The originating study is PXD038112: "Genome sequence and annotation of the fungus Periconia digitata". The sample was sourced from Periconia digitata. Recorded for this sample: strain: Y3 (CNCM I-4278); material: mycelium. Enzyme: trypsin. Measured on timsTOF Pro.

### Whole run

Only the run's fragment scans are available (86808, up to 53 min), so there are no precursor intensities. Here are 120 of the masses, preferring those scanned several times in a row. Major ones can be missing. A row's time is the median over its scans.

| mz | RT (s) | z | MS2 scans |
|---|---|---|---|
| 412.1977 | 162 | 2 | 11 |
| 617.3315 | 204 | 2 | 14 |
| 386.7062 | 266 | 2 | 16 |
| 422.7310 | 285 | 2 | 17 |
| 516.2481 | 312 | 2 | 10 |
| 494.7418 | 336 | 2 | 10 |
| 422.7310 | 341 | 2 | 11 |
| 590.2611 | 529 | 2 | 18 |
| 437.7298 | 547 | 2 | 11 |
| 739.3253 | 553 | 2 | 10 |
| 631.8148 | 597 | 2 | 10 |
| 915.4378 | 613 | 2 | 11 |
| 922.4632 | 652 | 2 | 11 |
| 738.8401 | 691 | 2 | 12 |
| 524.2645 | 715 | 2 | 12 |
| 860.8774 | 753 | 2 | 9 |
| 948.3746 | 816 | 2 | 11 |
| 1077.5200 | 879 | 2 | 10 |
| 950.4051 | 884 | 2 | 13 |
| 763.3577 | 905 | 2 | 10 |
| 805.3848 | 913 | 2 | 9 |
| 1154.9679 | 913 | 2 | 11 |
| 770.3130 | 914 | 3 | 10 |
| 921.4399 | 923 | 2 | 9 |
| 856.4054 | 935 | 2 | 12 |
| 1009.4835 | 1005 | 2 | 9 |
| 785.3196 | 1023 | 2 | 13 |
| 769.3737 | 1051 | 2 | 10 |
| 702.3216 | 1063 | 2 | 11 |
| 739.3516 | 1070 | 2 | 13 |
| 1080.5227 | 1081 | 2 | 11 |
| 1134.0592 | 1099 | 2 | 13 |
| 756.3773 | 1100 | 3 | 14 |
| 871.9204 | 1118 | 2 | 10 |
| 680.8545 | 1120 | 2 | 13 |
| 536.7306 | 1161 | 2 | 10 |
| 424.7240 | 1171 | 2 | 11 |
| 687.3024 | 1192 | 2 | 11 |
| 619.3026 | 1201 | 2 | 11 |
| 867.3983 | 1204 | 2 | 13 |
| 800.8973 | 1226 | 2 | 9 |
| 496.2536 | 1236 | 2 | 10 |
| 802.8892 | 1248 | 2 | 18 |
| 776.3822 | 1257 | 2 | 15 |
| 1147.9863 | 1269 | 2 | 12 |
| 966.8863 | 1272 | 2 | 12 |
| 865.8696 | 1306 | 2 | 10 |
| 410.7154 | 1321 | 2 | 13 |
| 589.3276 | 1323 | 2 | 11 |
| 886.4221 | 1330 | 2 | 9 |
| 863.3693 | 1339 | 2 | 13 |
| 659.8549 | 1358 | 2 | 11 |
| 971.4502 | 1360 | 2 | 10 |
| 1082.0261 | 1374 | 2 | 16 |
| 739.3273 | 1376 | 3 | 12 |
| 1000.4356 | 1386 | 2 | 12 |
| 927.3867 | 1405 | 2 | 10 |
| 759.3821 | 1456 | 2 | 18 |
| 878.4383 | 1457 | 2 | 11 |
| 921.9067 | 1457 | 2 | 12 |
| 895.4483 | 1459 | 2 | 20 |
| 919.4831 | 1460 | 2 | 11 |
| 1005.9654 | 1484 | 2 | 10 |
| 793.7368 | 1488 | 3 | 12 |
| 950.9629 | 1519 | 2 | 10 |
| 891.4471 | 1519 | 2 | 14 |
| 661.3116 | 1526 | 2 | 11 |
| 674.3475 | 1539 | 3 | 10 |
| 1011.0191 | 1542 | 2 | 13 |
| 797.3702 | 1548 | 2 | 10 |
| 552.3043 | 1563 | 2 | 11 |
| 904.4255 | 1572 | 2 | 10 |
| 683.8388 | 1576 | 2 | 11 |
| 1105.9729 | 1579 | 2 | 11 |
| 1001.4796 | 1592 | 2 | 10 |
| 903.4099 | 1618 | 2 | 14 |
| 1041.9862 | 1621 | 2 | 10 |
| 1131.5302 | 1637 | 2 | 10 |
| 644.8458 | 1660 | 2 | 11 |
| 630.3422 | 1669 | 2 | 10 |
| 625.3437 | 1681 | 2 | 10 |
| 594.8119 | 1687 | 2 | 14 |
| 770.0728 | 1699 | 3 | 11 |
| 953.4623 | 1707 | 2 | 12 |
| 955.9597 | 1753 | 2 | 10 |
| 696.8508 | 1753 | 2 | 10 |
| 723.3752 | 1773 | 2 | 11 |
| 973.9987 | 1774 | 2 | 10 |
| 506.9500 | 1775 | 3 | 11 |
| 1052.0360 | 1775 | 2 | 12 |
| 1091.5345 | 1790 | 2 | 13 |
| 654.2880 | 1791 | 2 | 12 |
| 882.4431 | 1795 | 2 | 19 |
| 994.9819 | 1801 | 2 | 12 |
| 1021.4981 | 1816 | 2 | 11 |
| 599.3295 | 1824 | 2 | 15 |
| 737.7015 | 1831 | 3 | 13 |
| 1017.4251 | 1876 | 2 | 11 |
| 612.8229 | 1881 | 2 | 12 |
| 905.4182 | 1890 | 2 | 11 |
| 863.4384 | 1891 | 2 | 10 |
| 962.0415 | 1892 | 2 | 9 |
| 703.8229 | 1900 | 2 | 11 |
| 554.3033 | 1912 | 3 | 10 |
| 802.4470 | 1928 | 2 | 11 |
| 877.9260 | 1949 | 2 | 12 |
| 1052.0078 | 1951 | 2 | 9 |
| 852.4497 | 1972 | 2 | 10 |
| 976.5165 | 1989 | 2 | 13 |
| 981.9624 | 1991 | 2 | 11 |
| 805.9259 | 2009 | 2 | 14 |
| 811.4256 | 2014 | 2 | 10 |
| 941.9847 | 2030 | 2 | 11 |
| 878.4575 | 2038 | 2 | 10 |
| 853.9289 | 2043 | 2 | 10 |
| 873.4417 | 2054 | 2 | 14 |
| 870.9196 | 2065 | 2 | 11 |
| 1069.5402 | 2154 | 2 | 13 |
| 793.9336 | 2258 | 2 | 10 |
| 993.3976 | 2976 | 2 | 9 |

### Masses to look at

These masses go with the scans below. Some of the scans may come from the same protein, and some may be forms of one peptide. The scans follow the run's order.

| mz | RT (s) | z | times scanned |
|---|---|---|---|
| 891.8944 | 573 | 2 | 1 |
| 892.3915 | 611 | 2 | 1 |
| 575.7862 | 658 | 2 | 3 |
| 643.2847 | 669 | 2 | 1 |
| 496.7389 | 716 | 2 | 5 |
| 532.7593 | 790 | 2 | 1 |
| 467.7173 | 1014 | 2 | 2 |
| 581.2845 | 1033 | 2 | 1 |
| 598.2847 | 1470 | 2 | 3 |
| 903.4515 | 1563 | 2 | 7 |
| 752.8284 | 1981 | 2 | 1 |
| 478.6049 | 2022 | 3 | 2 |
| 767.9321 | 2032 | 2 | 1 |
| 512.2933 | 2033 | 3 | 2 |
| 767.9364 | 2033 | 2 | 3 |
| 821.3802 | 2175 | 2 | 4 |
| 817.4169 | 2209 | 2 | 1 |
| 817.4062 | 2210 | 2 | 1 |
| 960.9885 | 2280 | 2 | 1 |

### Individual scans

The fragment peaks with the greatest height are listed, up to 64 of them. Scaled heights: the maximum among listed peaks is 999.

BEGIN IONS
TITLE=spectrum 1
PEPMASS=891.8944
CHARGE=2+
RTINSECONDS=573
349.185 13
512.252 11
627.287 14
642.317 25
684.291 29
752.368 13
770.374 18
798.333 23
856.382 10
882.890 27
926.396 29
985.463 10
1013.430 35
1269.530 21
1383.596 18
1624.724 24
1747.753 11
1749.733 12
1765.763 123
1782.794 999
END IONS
Sequence: ASQLNQQSQNGDYSSR
How sure: confident, 99%
Other possibilities: nothing close
Source protein: alpha-glucosidase (PDIGIT_LOCUS1610, A0A9W4U4C5)
Ion assignments:
* 1782.794 = precursor
* 1013.430 = y9
* 684.291 = y6
* 926.396 = y8
* 882.890 = precursor-H2O²⁺
* 642.317 = b6
* 1624.724 = y14
* 798.333 = y7
* 1269.530 = y11
* 1383.596 = y12
* 770.374 = b7
* 349.185 = y3
* 752.368 = b7-H2O
* 512.252 = y4
* 856.382 = y15²⁺
* 985.463 = b9

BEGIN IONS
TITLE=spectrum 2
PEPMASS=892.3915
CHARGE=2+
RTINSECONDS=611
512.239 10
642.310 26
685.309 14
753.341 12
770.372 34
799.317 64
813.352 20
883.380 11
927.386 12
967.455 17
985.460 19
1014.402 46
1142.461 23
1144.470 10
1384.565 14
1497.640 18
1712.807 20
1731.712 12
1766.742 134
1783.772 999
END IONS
Compared with scan 1, the neutral mass is about 0.99 Da heavier. Shared peaks include scan 1's b6, b7, b9 and y4. Shifted by that mass: that scan's y7 to 799.317, y9 to 1014.402, y12 to 1384.565.
Sequence: ASQLNQQSQN(deam)GDYSSR
How sure: fairly confident, 95%
Other possibilities: nothing close
Source protein: alpha-glucosidase (PDIGIT_LOCUS1610, A0A9W4U4C5)
Ion assignments:
* 1783.772 = precursor
* 799.317 = y7
* 1014.402 = y9
* 770.372 = b7
* 642.310 = b6
* 1142.461 = y10
* 813.352 = y14²⁺
* 985.460 = b9
* 1497.640 = y13
* 967.455 = b9-H2O
* 1384.565 = y12
* 753.341 = b7-NH3
* 883.380 = precursor-H2O²⁺
* 512.239 = y4

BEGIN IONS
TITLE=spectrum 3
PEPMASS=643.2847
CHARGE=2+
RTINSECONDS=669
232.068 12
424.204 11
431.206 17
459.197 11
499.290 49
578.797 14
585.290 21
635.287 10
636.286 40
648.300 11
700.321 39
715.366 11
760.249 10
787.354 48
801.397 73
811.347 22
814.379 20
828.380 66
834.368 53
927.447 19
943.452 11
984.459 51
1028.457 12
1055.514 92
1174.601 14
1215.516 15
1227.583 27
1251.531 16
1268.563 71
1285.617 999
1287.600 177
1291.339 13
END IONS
Sequence: WAGHWGGDNASK
How sure: leaning, 80%
Other possibilities: nothing close
Source protein: alpha-glucosidase (PDIGIT_LOCUS1610, A0A9W4U4C5), if the peptide is right
Ion assignments:
* 834.368 = y8
* 1028.457 = y10
* 648.300 = y7

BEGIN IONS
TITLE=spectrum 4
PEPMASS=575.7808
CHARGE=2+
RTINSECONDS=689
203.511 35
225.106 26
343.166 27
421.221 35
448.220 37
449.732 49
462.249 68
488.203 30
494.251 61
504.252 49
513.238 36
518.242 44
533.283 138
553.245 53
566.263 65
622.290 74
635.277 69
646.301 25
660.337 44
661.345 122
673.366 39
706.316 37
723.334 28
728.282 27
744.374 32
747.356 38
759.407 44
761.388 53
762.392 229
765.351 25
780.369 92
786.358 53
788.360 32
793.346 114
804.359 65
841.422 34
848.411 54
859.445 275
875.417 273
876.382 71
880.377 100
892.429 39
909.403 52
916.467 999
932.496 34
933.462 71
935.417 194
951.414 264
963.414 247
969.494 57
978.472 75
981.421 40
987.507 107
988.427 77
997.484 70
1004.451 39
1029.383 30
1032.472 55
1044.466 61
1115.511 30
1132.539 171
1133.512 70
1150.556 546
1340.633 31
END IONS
Sequence: YAGPTQADVTK
How sure: confident, 99%
Other possibilities: nothing close
Source protein: alpha-glucosidase (PDIGIT_LOCUS1610, A0A9W4U4C5)
Ion assignments:
* 916.467 = y9
* 1150.556 = precursor
* 859.445 = y8
* 762.392 = y7
* 533.283 = y5
* 661.345 = y6
* 987.507 = y10
* 462.249 = y4
* 804.359 = b8
* 494.251 = y10²⁺
* 969.494 = y10-H2O
* 449.732 = y9-H2O²⁺
* 1004.451 = b10
* 421.221 = y8-H2O²⁺
* 841.422 = y8-H2O
* 744.374 = y7-H2O

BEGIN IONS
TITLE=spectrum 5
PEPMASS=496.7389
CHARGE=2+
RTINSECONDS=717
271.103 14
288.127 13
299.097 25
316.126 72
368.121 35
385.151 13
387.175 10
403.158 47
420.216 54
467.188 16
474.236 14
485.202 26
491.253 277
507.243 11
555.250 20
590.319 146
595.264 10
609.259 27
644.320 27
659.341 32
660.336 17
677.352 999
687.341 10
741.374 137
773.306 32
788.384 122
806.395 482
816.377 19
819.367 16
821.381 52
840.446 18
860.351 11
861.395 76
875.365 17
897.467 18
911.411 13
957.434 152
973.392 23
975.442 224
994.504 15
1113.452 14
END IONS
Sequence: WESVASASR
How sure: confident, 99%
Other possibilities: nothing close
Source protein: alpha-glucosidase (PDIGIT_LOCUS1610, A0A9W4U4C5)
Ion assignments:
* 677.352 = y7
* 806.395 = y8
* 491.253 = y5
* 590.319 = y6
* 788.384 = y8-H2O
* 316.126 = b2
* 420.216 = y4
* 403.158 = b3
* 659.341 = y7-H2O
* 555.250 = b5-H2O
* 385.151 = b3-H2O

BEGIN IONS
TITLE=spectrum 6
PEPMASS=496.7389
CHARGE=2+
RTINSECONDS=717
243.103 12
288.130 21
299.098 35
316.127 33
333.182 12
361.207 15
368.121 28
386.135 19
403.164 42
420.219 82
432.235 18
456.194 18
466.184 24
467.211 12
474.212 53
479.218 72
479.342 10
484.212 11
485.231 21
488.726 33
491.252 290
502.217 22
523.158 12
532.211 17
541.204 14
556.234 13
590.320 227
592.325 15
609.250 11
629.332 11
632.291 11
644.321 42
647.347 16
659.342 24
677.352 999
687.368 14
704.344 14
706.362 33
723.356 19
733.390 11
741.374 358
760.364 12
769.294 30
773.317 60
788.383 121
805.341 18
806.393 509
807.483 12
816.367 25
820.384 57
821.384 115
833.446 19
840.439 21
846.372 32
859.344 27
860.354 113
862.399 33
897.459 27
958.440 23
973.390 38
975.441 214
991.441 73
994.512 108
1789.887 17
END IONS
Same precursor as scan 5 and at about the same time. Recurring here: scan 5's b2, y4, y5, y6, y7 and y8.
Sequence: WESVASASR
How sure: confident, 99%
Other possibilities: nothing close
Source protein: alpha-glucosidase (PDIGIT_LOCUS1610, A0A9W4U4C5)
Ion assignments:
* 677.352 = y7
* 806.393 = y8
* 491.252 = y5
* 590.320 = y6
* 788.383 = y8-H2O
* 420.219 = y4
* 316.127 = b2
* 659.342 = y7-H2O
* 288.130 = a2
* 333.182 = y3
* 484.212 = b4-H2O

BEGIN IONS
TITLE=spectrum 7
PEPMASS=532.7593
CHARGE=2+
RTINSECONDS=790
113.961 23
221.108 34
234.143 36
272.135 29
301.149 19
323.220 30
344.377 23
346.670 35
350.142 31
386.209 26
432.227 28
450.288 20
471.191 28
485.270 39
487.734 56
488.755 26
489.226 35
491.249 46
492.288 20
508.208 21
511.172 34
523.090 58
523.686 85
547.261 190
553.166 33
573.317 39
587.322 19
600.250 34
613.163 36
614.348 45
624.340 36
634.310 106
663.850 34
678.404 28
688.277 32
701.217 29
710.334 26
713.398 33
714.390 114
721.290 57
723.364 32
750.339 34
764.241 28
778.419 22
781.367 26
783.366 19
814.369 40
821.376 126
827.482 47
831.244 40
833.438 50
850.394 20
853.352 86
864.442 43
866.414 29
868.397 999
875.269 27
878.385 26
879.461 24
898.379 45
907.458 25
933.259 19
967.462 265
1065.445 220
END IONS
Sequence: PVSFSPSESK
How sure: confident, 98%
Other possibilities: nothing close
Source protein: alpha-glucosidase (PDIGIT_LOCUS1610, A0A9W4U4C5)
Ion assignments:
* 868.397 = y8
* 967.462 = y9
* 234.143 = y2
* 781.367 = y7
* 850.394 = y8-H2O

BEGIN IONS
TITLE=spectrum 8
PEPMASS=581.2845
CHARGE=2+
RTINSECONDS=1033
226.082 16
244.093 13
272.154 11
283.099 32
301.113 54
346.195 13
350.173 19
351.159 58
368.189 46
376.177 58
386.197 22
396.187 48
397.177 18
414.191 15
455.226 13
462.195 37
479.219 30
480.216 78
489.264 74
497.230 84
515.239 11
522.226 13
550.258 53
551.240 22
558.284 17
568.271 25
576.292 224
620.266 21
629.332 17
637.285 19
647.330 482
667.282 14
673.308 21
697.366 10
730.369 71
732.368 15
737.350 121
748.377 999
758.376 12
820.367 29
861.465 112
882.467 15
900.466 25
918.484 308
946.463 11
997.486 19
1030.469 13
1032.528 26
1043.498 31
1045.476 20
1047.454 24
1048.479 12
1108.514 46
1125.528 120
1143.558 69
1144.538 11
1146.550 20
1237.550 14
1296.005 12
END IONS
Sequence: ENGLTASLGDGK
How sure: confident, 99%
Other possibilities: nothing close
Source protein: alpha-glucosidase (PDIGIT_LOCUS1610, A0A9W4U4C5)
Ion assignments:
* 748.377 = y8
* 647.330 = y7
* 918.484 = y10
* 576.292 = y6
* 861.465 = y9
* 497.230 = b5-H2O
* 489.264 = y5
* 730.369 = y8-H2O
* 376.177 = y4
* 301.113 = b3
* 396.187 = b4-H2O
* 283.099 = b3-H2O
* 1032.528 = y11
* 900.466 = y10-H2O
* 568.271 = b6-H2O
* 386.197 = a4
* 673.308 = b7
* 397.177 = b4-NH3
* 629.332 = y7-H2O
* 558.284 = y6-H2O
* 226.082 = b2-H2O
* 414.191 = b4
* 244.093 = b2
* 515.239 = b5

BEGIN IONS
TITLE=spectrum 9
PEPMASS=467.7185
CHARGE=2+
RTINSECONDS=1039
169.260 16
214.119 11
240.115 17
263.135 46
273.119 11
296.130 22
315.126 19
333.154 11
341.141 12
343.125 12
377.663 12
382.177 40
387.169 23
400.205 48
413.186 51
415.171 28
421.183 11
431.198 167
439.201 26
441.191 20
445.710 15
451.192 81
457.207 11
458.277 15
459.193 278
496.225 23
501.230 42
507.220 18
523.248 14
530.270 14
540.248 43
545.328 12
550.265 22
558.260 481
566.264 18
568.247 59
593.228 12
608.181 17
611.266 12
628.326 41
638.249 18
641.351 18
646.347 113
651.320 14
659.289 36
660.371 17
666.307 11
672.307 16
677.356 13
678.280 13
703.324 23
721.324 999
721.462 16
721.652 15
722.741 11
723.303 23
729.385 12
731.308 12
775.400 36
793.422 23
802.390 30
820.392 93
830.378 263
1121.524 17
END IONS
Sequence: NVYGTHPF
How sure: confident, 98%
Other possibilities: nothing close
Source protein: alpha-glucosidase (PDIGIT_LOCUS1610, A0A9W4U4C5)
Ion assignments:
* 721.324 = y6
* 558.260 = y5
* 459.193 = int. YGTH
* 820.392 = y7
* 400.205 = y3
* 263.135 = y2
* 540.248 = y5-H2O
* 802.390 = y7-H2O
* 703.324 = y6-H2O
* 672.307 = b6
* 214.119 = b2

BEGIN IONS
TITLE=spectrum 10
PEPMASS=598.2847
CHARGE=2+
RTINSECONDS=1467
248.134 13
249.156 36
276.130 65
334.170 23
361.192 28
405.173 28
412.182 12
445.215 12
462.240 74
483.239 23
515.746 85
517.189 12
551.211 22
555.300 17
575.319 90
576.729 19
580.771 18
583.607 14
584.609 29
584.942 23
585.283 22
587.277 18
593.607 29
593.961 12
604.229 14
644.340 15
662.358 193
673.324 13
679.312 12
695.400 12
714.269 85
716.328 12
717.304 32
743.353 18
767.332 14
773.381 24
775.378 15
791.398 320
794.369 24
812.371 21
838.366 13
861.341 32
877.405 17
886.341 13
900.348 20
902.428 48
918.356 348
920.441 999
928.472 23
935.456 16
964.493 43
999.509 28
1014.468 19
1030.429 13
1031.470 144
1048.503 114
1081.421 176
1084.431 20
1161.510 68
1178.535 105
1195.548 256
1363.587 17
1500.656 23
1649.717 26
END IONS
Sequence: FQEESITWR
How sure: confident, 99%
Other possibilities: nothing close
Source protein: alpha-glucosidase (PDIGIT_LOCUS1610, A0A9W4U4C5)
Ion assignments:
* 920.441 = y7
* 791.398 = y6
* 662.358 = y5
* 1031.470 = y8-NH3
* 1048.503 = y8
* 575.319 = y4
* 515.746 = y8-H2O²⁺
* 462.240 = y3
* 276.130 = b2
* 902.428 = y7-H2O
* 717.304 = b6-NH3
* 405.173 = b3
* 361.192 = y2
* 773.381 = y6-H2O
* 644.340 = y5-H2O
* 604.229 = b5-NH3
* 248.134 = a2
* 716.328 = b6-H2O
* 517.189 = b4-NH3
* 445.215 = y3-NH3

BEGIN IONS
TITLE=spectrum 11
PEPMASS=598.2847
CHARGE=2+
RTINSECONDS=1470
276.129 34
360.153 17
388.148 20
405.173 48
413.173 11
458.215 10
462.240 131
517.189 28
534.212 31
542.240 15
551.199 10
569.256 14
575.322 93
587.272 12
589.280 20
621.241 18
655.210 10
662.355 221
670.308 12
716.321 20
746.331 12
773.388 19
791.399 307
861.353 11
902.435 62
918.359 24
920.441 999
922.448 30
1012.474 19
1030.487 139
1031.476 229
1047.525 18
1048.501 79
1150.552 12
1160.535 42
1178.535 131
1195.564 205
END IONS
The same precursor as scan 10 and at about the same time. Recurring here: that scan's b2, b3, y3, y4, y5, y6, y7 and y8.
Sequence: FQEESITWR
How sure: confident, 99%
Other possibilities: nothing close
Source protein: alpha-glucosidase (PDIGIT_LOCUS1610, A0A9W4U4C5)
Ion assignments:
* 920.441 = y7
* 791.399 = y6
* 1031.476 = y8-NH3
* 662.355 = y5
* 1195.564 = precursor
* 1030.487 = y8-H2O
* 462.240 = y3
* 575.322 = y4
* 1048.501 = y8
* 902.435 = y7-H2O
* 405.173 = b3
* 276.129 = b2
* 534.212 = b4
* 517.189 = b4-NH3
* 388.148 = b3-NH3
* 589.280 = precursor-H2O²⁺
* 716.321 = b6-H2O
* 773.388 = y6-H2O
* 621.241 = b5

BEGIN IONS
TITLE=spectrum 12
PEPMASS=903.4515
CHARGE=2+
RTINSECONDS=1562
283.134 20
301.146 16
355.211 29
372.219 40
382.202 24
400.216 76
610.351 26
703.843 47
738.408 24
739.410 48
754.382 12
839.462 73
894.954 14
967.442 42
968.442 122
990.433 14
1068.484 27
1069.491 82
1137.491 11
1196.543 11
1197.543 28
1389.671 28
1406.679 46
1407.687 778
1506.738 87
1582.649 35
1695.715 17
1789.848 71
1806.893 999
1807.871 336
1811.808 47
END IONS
Sequence: GGSVVPLQTPGYTTSEGR
How sure: fairly confident, 90%
Other possibilities: nothing close
Source protein: alpha-glucosidase (PDIGIT_LOCUS1610, A0A9W4U4C5)
Ion assignments:
* 400.216 = b5
* 839.462 = b9
* 703.843 = y13²⁺
* 1406.679 = y13
* 967.442 = y9
* 372.219 = a5
* 1068.484 = y10
* 610.351 = b7
* 738.408 = b8
* 382.202 = b5-H2O
* 283.134 = b4-H2O
* 301.146 = b4
* 1196.543 = y11

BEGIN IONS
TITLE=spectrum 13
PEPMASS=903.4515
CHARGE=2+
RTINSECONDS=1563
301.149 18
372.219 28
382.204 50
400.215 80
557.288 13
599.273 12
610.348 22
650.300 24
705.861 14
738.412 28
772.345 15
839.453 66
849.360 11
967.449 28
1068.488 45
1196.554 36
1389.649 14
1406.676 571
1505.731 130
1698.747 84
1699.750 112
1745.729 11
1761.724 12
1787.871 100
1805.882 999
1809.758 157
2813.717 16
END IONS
Same precursor as scan 12 and at about the same time. Shared peaks include scan 12's b5, b7, b8, b9, y9, y10, y11 and y13.
Sequence: GGSVVPLQTPGYTTSEGR
How sure: fairly confident, 90%
Other possibilities: nothing close
Source protein: alpha-glucosidase (PDIGIT_LOCUS1610, A0A9W4U4C5)
Ion assignments:
* 1805.882 = precursor
* 1406.676 = y13
* 1505.731 = y14
* 400.215 = b5
* 839.453 = b9
* 382.204 = b5-H2O
* 1068.488 = y10
* 1196.554 = y11
* 372.219 = a5
* 738.412 = b8
* 967.449 = y9
* 650.300 = y6
* 610.348 = b7
* 301.149 = b4
* 1389.649 = y13-NH3

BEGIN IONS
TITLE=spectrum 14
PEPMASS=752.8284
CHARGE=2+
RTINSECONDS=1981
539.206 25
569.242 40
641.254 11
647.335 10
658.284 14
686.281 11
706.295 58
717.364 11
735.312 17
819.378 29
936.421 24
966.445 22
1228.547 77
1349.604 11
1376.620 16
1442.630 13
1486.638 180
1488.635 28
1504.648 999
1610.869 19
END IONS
Sequence: EFFDFLHGNNQH
How sure: confident, 99%
Other possibilities: nothing close
Source protein: alpha-glucosidase (PDIGIT_LOCUS1610, A0A9W4U4C5)
Ion assignments:
* 1504.648 = precursor
* 1228.547 = y10
* 706.295 = y6
* 569.242 = y5
* 819.378 = y7
* 539.206 = b4
* 936.421 = b7
* 966.445 = y8
* 658.284 = a5
* 686.281 = b5
* 1349.604 = b11

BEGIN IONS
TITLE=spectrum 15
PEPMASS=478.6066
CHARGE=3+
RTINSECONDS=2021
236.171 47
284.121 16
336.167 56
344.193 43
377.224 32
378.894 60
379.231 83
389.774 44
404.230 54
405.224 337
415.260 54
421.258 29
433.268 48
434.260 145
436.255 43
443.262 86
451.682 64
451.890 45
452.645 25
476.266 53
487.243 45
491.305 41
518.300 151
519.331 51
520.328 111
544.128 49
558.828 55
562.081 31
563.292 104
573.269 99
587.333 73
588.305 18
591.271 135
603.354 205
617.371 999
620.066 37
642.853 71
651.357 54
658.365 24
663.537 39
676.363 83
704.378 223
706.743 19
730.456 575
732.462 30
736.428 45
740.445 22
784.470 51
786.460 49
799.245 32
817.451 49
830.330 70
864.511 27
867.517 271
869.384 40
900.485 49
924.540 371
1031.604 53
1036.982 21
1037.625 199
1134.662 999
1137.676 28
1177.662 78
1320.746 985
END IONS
Sequence: LDAPLGHIPVFVR
How sure: confident, 99%
Other possibilities: nothing close
Source protein: alpha-glucosidase (PDIGIT_LOCUS1610, A0A9W4U4C5)
Ion assignments:
* 617.371 = y5
* 1134.662 = y10
* 1320.746 = y12
* 730.456 = y6
* 924.540 = y8
* 405.224 = int. PLGH
* 867.517 = y7
* 704.378 = b7
* 603.354 = y11²⁺
* 1037.625 = y9
* 434.260 = y7²⁺
* 520.328 = y4
* 443.262 = int. PVFV
* 379.231 = y10³⁺ 13C
* 378.894 = y10³⁺
* 404.230 = y3-NH3
* 817.451 = b8
* 344.193 = int. PVF
* 421.258 = y3
* 284.121 = int. DAP

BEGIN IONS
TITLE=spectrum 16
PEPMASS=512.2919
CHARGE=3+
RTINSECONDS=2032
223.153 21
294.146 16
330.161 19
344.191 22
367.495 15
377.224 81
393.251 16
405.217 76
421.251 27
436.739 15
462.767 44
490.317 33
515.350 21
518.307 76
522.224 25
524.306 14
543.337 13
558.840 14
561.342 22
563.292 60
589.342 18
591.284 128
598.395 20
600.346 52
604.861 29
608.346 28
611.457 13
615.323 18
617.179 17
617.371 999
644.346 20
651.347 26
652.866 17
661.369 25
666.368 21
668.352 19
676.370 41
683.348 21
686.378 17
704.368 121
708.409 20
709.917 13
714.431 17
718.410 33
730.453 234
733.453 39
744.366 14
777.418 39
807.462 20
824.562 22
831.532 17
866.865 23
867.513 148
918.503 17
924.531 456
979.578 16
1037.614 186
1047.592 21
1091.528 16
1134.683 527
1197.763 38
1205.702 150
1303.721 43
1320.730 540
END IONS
Against scan 15, the neutral mass is about 101.06 Da heavier. Recurring here: scan 15's y3, y5, y6, y7, y8, y9 and y12. Moved by the same mass: that scan's b8 to 918.503 (b9 here).
Sequence: TLDAPLGHIPVFVR
How sure: confident, 99%
Other possibilities: nothing close
Source protein: alpha-glucosidase (PDIGIT_LOCUS1610, A0A9W4U4C5)
Ion assignments:
* 617.371 = y5
* 1320.730 = y12
* 924.531 = y8
* 730.453 = y6
* 1037.614 = y9
* 1205.702 = y11
* 867.513 = y7
* 405.217 = int. PLGH
* 600.346 = y5-NH3
* 462.767 = y8²⁺
* 421.251 = y3
* 344.191 = int. PVF
* 708.409 = y13-H2O²⁺
* 330.161 = b3
* 668.352 = b7
* 918.503 = b9

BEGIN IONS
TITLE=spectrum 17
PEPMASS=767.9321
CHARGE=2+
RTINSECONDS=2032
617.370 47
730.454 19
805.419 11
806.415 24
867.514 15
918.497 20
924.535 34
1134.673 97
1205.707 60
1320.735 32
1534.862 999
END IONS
The same neutral mass as scan 16, at another charge and at about the same time. The peaks in common include that scan's b9, y5, y6, y7, y8, y11 and y12.
Sequence: TLDAPLGHIPVFVR
How sure: confident, 99%
Other possibilities: nothing close
Source protein: alpha-glucosidase (PDIGIT_LOCUS1610, A0A9W4U4C5)
Ion assignments:
* 1534.862 = precursor
* 1134.673 = y10
* 1205.707 = y11
* 617.370 = y5
* 924.535 = y8
* 1320.735 = y12
* 918.497 = b9
* 730.454 = y6
* 867.514 = y7
* 805.419 = b8

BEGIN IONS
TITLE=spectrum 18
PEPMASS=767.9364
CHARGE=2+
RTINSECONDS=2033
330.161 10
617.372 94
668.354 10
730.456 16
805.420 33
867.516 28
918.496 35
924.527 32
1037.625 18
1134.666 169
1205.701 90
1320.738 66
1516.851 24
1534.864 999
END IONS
Same neutral mass as scan 16, at another charge and at about the same time. Recurring here: scan 16's b9, y5, y6, y7, y8, y9, y11 and y12.
Sequence: TLDAPLGHIPVFVR
How sure: confident, 99%
Other possibilities: nothing close
Source protein: alpha-glucosidase (PDIGIT_LOCUS1610, A0A9W4U4C5)
Ion assignments:
* 1534.864 = precursor
* 1134.666 = y10
* 617.372 = y5
* 1205.701 = y11
* 1320.738 = y12
* 918.496 = b9
* 805.420 = b8
* 924.527 = y8
* 867.516 = y7
* 1037.625 = y9
* 730.456 = y6
* 668.354 = b7
* 330.161 = b3

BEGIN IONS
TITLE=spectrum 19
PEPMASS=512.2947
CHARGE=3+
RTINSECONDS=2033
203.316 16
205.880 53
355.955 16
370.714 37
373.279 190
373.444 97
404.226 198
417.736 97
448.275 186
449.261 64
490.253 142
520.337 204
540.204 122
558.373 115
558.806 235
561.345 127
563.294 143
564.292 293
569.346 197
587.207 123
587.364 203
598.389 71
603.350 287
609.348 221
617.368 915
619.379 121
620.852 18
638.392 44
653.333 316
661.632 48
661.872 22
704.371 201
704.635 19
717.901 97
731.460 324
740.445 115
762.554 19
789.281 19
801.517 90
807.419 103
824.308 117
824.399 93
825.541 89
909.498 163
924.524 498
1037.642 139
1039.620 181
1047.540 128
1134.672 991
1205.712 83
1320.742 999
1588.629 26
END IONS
Same neutral mass as scan 18, in a different charge state and at about the same time. Recurring here: that scan's y5, y8, y9, y10, y11 and y12.
Sequence: TLDAPLGHIPVFVR
How sure: fairly confident, 90%
Other possibilities: nothing close
Source protein: alpha-glucosidase (PDIGIT_LOCUS1610, A0A9W4U4C5)
Ion assignments:
* 1320.742 = y12
* 1134.672 = y10
* 617.368 = y5
* 924.524 = y8
* 603.350 = y11²⁺
* 404.226 = y3-NH3
* 1037.642 = y9
* 1205.712 = y11

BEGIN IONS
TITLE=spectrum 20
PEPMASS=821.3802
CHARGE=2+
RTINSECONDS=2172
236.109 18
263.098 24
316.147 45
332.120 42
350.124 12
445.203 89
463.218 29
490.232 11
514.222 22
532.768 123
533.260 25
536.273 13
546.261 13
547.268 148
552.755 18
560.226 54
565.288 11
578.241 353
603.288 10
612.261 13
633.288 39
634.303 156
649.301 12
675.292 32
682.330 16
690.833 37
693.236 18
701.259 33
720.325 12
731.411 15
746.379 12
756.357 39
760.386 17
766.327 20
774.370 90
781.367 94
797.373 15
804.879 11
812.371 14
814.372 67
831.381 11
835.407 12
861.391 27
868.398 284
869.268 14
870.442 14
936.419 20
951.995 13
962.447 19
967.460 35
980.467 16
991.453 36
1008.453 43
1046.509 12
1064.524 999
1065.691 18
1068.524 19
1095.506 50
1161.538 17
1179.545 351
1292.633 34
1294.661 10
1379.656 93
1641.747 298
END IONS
Against scan 7, the neutral mass is about 577.24 Da heavier. Recurring here: that scan's y7, y8 and y9.
Sequence: DFSLDPVSFSPSESK
How sure: confident, 99%
Other possibilities: nothing close
Source protein: alpha-glucosidase (PDIGIT_LOCUS1610, A0A9W4U4C5)
Ion assignments:
* 1064.524 = y10
* 578.241 = b5
* 1179.545 = y11
* 1641.747 = precursor
* 868.398 = y8
* 634.303 = y6
* 547.268 = y5
* 532.768 = y10²⁺
* 781.367 = y7
* 1379.656 = y13
* 774.370 = b7
* 445.203 = b4-H2O
* 560.226 = b5-H2O
* 1095.506 = b10
* 316.147 = int. SLD
* 1008.453 = b9
* 332.120 = b3-H2O
* 756.357 = b7-H2O
* 967.460 = y9
* 1292.633 = y12
* 675.292 = b6
* 463.218 = b4
* 861.391 = b8
* 263.098 = b2
* 1161.538 = y11-H2O
* 980.467 = a9
* 812.371 = precursor-H2O²⁺
* 1046.509 = y10-H2O

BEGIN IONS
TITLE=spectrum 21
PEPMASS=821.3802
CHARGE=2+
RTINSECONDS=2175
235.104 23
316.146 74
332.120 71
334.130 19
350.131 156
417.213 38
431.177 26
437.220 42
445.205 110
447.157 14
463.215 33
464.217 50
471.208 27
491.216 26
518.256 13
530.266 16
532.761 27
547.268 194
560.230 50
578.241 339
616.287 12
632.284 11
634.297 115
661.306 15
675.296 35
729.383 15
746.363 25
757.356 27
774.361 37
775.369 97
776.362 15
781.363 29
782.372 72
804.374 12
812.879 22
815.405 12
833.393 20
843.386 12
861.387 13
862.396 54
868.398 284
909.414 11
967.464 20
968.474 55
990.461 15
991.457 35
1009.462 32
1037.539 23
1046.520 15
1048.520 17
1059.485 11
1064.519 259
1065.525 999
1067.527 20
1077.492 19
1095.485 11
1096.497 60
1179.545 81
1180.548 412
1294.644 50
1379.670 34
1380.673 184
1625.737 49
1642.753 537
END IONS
Same precursor as scan 20 and at about the same time. Shared peaks include scan 20's y6, y7, y8, y9, y10, y10²⁺, y11 and y13.
Sequence: DFSLDPVSFSPSESK
How sure: confident, 99%
Other possibilities: nothing close
Source protein: alpha-glucosidase (PDIGIT_LOCUS1610, A0A9W4U4C5)
Ion assignments:
* 578.241 = b5
* 868.398 = y8
* 1064.519 = y10
* 547.268 = y5
* 350.131 = b3
* 634.297 = y6
* 445.205 = b4-H2O
* 1179.545 = y11
* 316.146 = int. SLD
* 332.120 = b3-H2O
* 560.230 = b5-H2O
* 774.361 = b7
* 675.296 = b6
* 1379.670 = y13
* 463.215 = b4
* 781.363 = y7
* 532.761 = y10²⁺
* 746.363 = a7
* 235.104 = a2
* 967.464 = y9
* 833.393 = a8
* 1077.492 = b10-H2O
* 990.461 = b9-H2O
* 1046.520 = y10-H2O
* 518.256 = int. PVSFS
* 861.387 = b8
* 616.287 = y6-H2O
* 843.386 = b8-H2O
* 1095.485 = b10

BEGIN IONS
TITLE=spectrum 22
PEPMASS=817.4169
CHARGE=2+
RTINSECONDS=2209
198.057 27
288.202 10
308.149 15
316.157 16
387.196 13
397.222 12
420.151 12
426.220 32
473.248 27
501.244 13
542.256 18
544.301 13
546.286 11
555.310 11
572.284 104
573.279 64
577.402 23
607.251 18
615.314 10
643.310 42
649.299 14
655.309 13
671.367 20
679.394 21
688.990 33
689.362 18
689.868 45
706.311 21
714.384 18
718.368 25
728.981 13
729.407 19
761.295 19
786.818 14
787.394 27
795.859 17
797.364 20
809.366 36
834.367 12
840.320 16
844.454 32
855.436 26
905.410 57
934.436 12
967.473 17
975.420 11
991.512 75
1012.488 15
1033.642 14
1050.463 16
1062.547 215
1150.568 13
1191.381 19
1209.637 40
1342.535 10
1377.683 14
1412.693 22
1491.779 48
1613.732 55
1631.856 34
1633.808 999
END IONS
Sequence: AAGGPAFAFDGVEGVLR
How sure: confident, 99%
Other possibilities: nothing close
Source protein: alpha-glucosidase (PDIGIT_LOCUS1610, A0A9W4U4C5)
Ion assignments:
* 1062.547 = y10
* 572.284 = b7
* 991.512 = y9
* 905.410 = b10
* 1491.779 = y15
* 643.310 = b8
* 1209.637 = y11
* 844.454 = y8
* 689.362 = y13²⁺
* 649.299 = int. PAFAFD
* 288.202 = y2

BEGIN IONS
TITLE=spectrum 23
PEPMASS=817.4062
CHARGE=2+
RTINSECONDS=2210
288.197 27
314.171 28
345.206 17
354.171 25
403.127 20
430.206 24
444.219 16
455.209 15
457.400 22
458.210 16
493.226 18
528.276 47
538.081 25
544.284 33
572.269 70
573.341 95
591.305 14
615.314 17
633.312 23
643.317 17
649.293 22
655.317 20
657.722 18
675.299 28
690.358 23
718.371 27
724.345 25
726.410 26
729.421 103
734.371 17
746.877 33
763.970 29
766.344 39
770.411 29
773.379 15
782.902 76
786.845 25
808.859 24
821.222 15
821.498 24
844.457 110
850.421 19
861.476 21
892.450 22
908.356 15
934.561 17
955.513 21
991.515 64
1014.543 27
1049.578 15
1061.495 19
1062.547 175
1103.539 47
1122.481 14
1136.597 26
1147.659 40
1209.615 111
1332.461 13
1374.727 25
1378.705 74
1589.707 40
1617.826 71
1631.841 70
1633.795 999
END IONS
Same precursor as scan 22 and at about the same time. Shared peaks include that scan's b8, y2, y8, y9, y10 and y11.
Sequence: AAGGPAFAFDGVEGVLR
How sure: fairly confident, 90%
Other possibilities: nothing close
Source protein: alpha-glucosidase (PDIGIT_LOCUS1610, A0A9W4U4C5)
Ion assignments:
* 1062.547 = y10
* 1209.615 = y11
* 844.457 = y8
* 729.421 = y7
* 573.341 = y5
* 572.269 = b7
* 991.515 = y9
* 544.284 = a7
* 288.197 = y2
* 354.171 = b5
* 649.293 = int. PAFAFD
* 1061.495 = b12
* 643.317 = b8
* 773.379 = y16-NH3²⁺

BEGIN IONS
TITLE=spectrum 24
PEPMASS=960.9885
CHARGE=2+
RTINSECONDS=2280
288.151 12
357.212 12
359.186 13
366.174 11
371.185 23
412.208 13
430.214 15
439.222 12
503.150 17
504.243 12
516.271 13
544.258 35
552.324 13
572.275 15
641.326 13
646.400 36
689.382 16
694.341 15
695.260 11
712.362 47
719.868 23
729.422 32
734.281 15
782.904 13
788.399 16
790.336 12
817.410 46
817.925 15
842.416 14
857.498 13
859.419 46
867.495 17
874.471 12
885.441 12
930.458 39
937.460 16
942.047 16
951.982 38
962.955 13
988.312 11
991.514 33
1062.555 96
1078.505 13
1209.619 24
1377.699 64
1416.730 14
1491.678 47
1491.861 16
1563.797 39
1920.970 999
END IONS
Against scan 22, this peptide measures about 287.14 Da heavier. The peaks in common include that scan's y9, y10 and y11. Shifted by that mass: that scan's b7 to 859.419 (b10 here), b8 to 930.458 (b11 here).
Sequence: SSLAAGGPAFAFDGVEGVLR
How sure: fairly confident, 90%
Other possibilities: nothing close
Source protein: alpha-glucosidase (PDIGIT_LOCUS1610, A0A9W4U4C5)
Ion assignments:
* 1920.970 = precursor
* 1062.555 = y10
* 1377.699 = y13
* 712.362 = b9
* 859.419 = b10
* 817.410 = y17²⁺
* 930.458 = b11
* 951.982 = precursor-H2O²⁺
* 544.258 = b7
* 991.514 = y9
* 729.422 = y7
* 1209.619 = y11
* 694.341 = b9-H2O
* 1416.730 = y14-H2O
* 516.271 = a7
* 359.186 = b4
* 641.326 = b8
* 412.208 = b5-H2O
* 288.151 = b3

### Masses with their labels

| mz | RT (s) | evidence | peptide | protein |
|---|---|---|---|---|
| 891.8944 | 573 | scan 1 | ASQLNQQSQNGDYSSR | alpha-glucosidase (A0A9W4U4C5) |
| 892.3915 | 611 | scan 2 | ASQLNQQSQN(deam)GDYSSR | alpha-glucosidase (A0A9W4U4C5) |
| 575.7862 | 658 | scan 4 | YAGPTQADVTK | alpha-glucosidase (A0A9W4U4C5) |
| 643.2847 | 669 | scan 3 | WAGHWGGDNASK (uncertain) | alpha-glucosidase (A0A9W4U4C5), if the peptide is right |
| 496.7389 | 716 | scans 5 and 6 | WESVASASR | alpha-glucosidase (A0A9W4U4C5) |
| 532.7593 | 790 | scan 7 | PVSFSPSESK | alpha-glucosidase (A0A9W4U4C5) |
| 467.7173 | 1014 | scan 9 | NVYGTHPF | alpha-glucosidase (A0A9W4U4C5) |
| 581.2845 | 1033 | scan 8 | ENGLTASLGDGK | alpha-glucosidase (A0A9W4U4C5) |
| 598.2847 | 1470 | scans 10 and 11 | FQEESITWR | alpha-glucosidase (A0A9W4U4C5) |
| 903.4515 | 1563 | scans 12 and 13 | GGSVVPLQTPGYTTSEGR | alpha-glucosidase (A0A9W4U4C5) |
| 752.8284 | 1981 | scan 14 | EFFDFLHGNNQH | alpha-glucosidase (A0A9W4U4C5) |
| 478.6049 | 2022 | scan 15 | LDAPLGHIPVFVR | alpha-glucosidase (A0A9W4U4C5) |
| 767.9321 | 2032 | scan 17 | TLDAPLGHIPVFVR | alpha-glucosidase (A0A9W4U4C5) |
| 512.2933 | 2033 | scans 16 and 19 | TLDAPLGHIPVFVR | alpha-glucosidase (A0A9W4U4C5) |
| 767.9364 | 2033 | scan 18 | TLDAPLGHIPVFVR | alpha-glucosidase (A0A9W4U4C5) |
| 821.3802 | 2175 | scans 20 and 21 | DFSLDPVSFSPSESK | alpha-glucosidase (A0A9W4U4C5) |
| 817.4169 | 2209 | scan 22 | AAGGPAFAFDGVEGVLR | alpha-glucosidase (A0A9W4U4C5) |
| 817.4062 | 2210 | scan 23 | AAGGPAFAFDGVEGVLR | alpha-glucosidase (A0A9W4U4C5) |
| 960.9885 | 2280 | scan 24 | SSLAAGGPAFAFDGVEGVLR | alpha-glucosidase (A0A9W4U4C5) |

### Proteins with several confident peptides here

- Scans 1, 2, 4, 5, 6, 7, 8, 9, 10, 11, 12, 13, 14, 15, 16, 17, 18, 19, 20, 21, 22, 23 and 24: 14 peptides of alpha-glucosidase (PDIGIT_LOCUS1610, A0A9W4U4C5). These scans cover residues 292-299, 319-334, 363-371, 382-392, 454-480, 807-815, 912-943, 986-997 and 1033-1052 of its 1075 residues. Scan 3 may belong here too.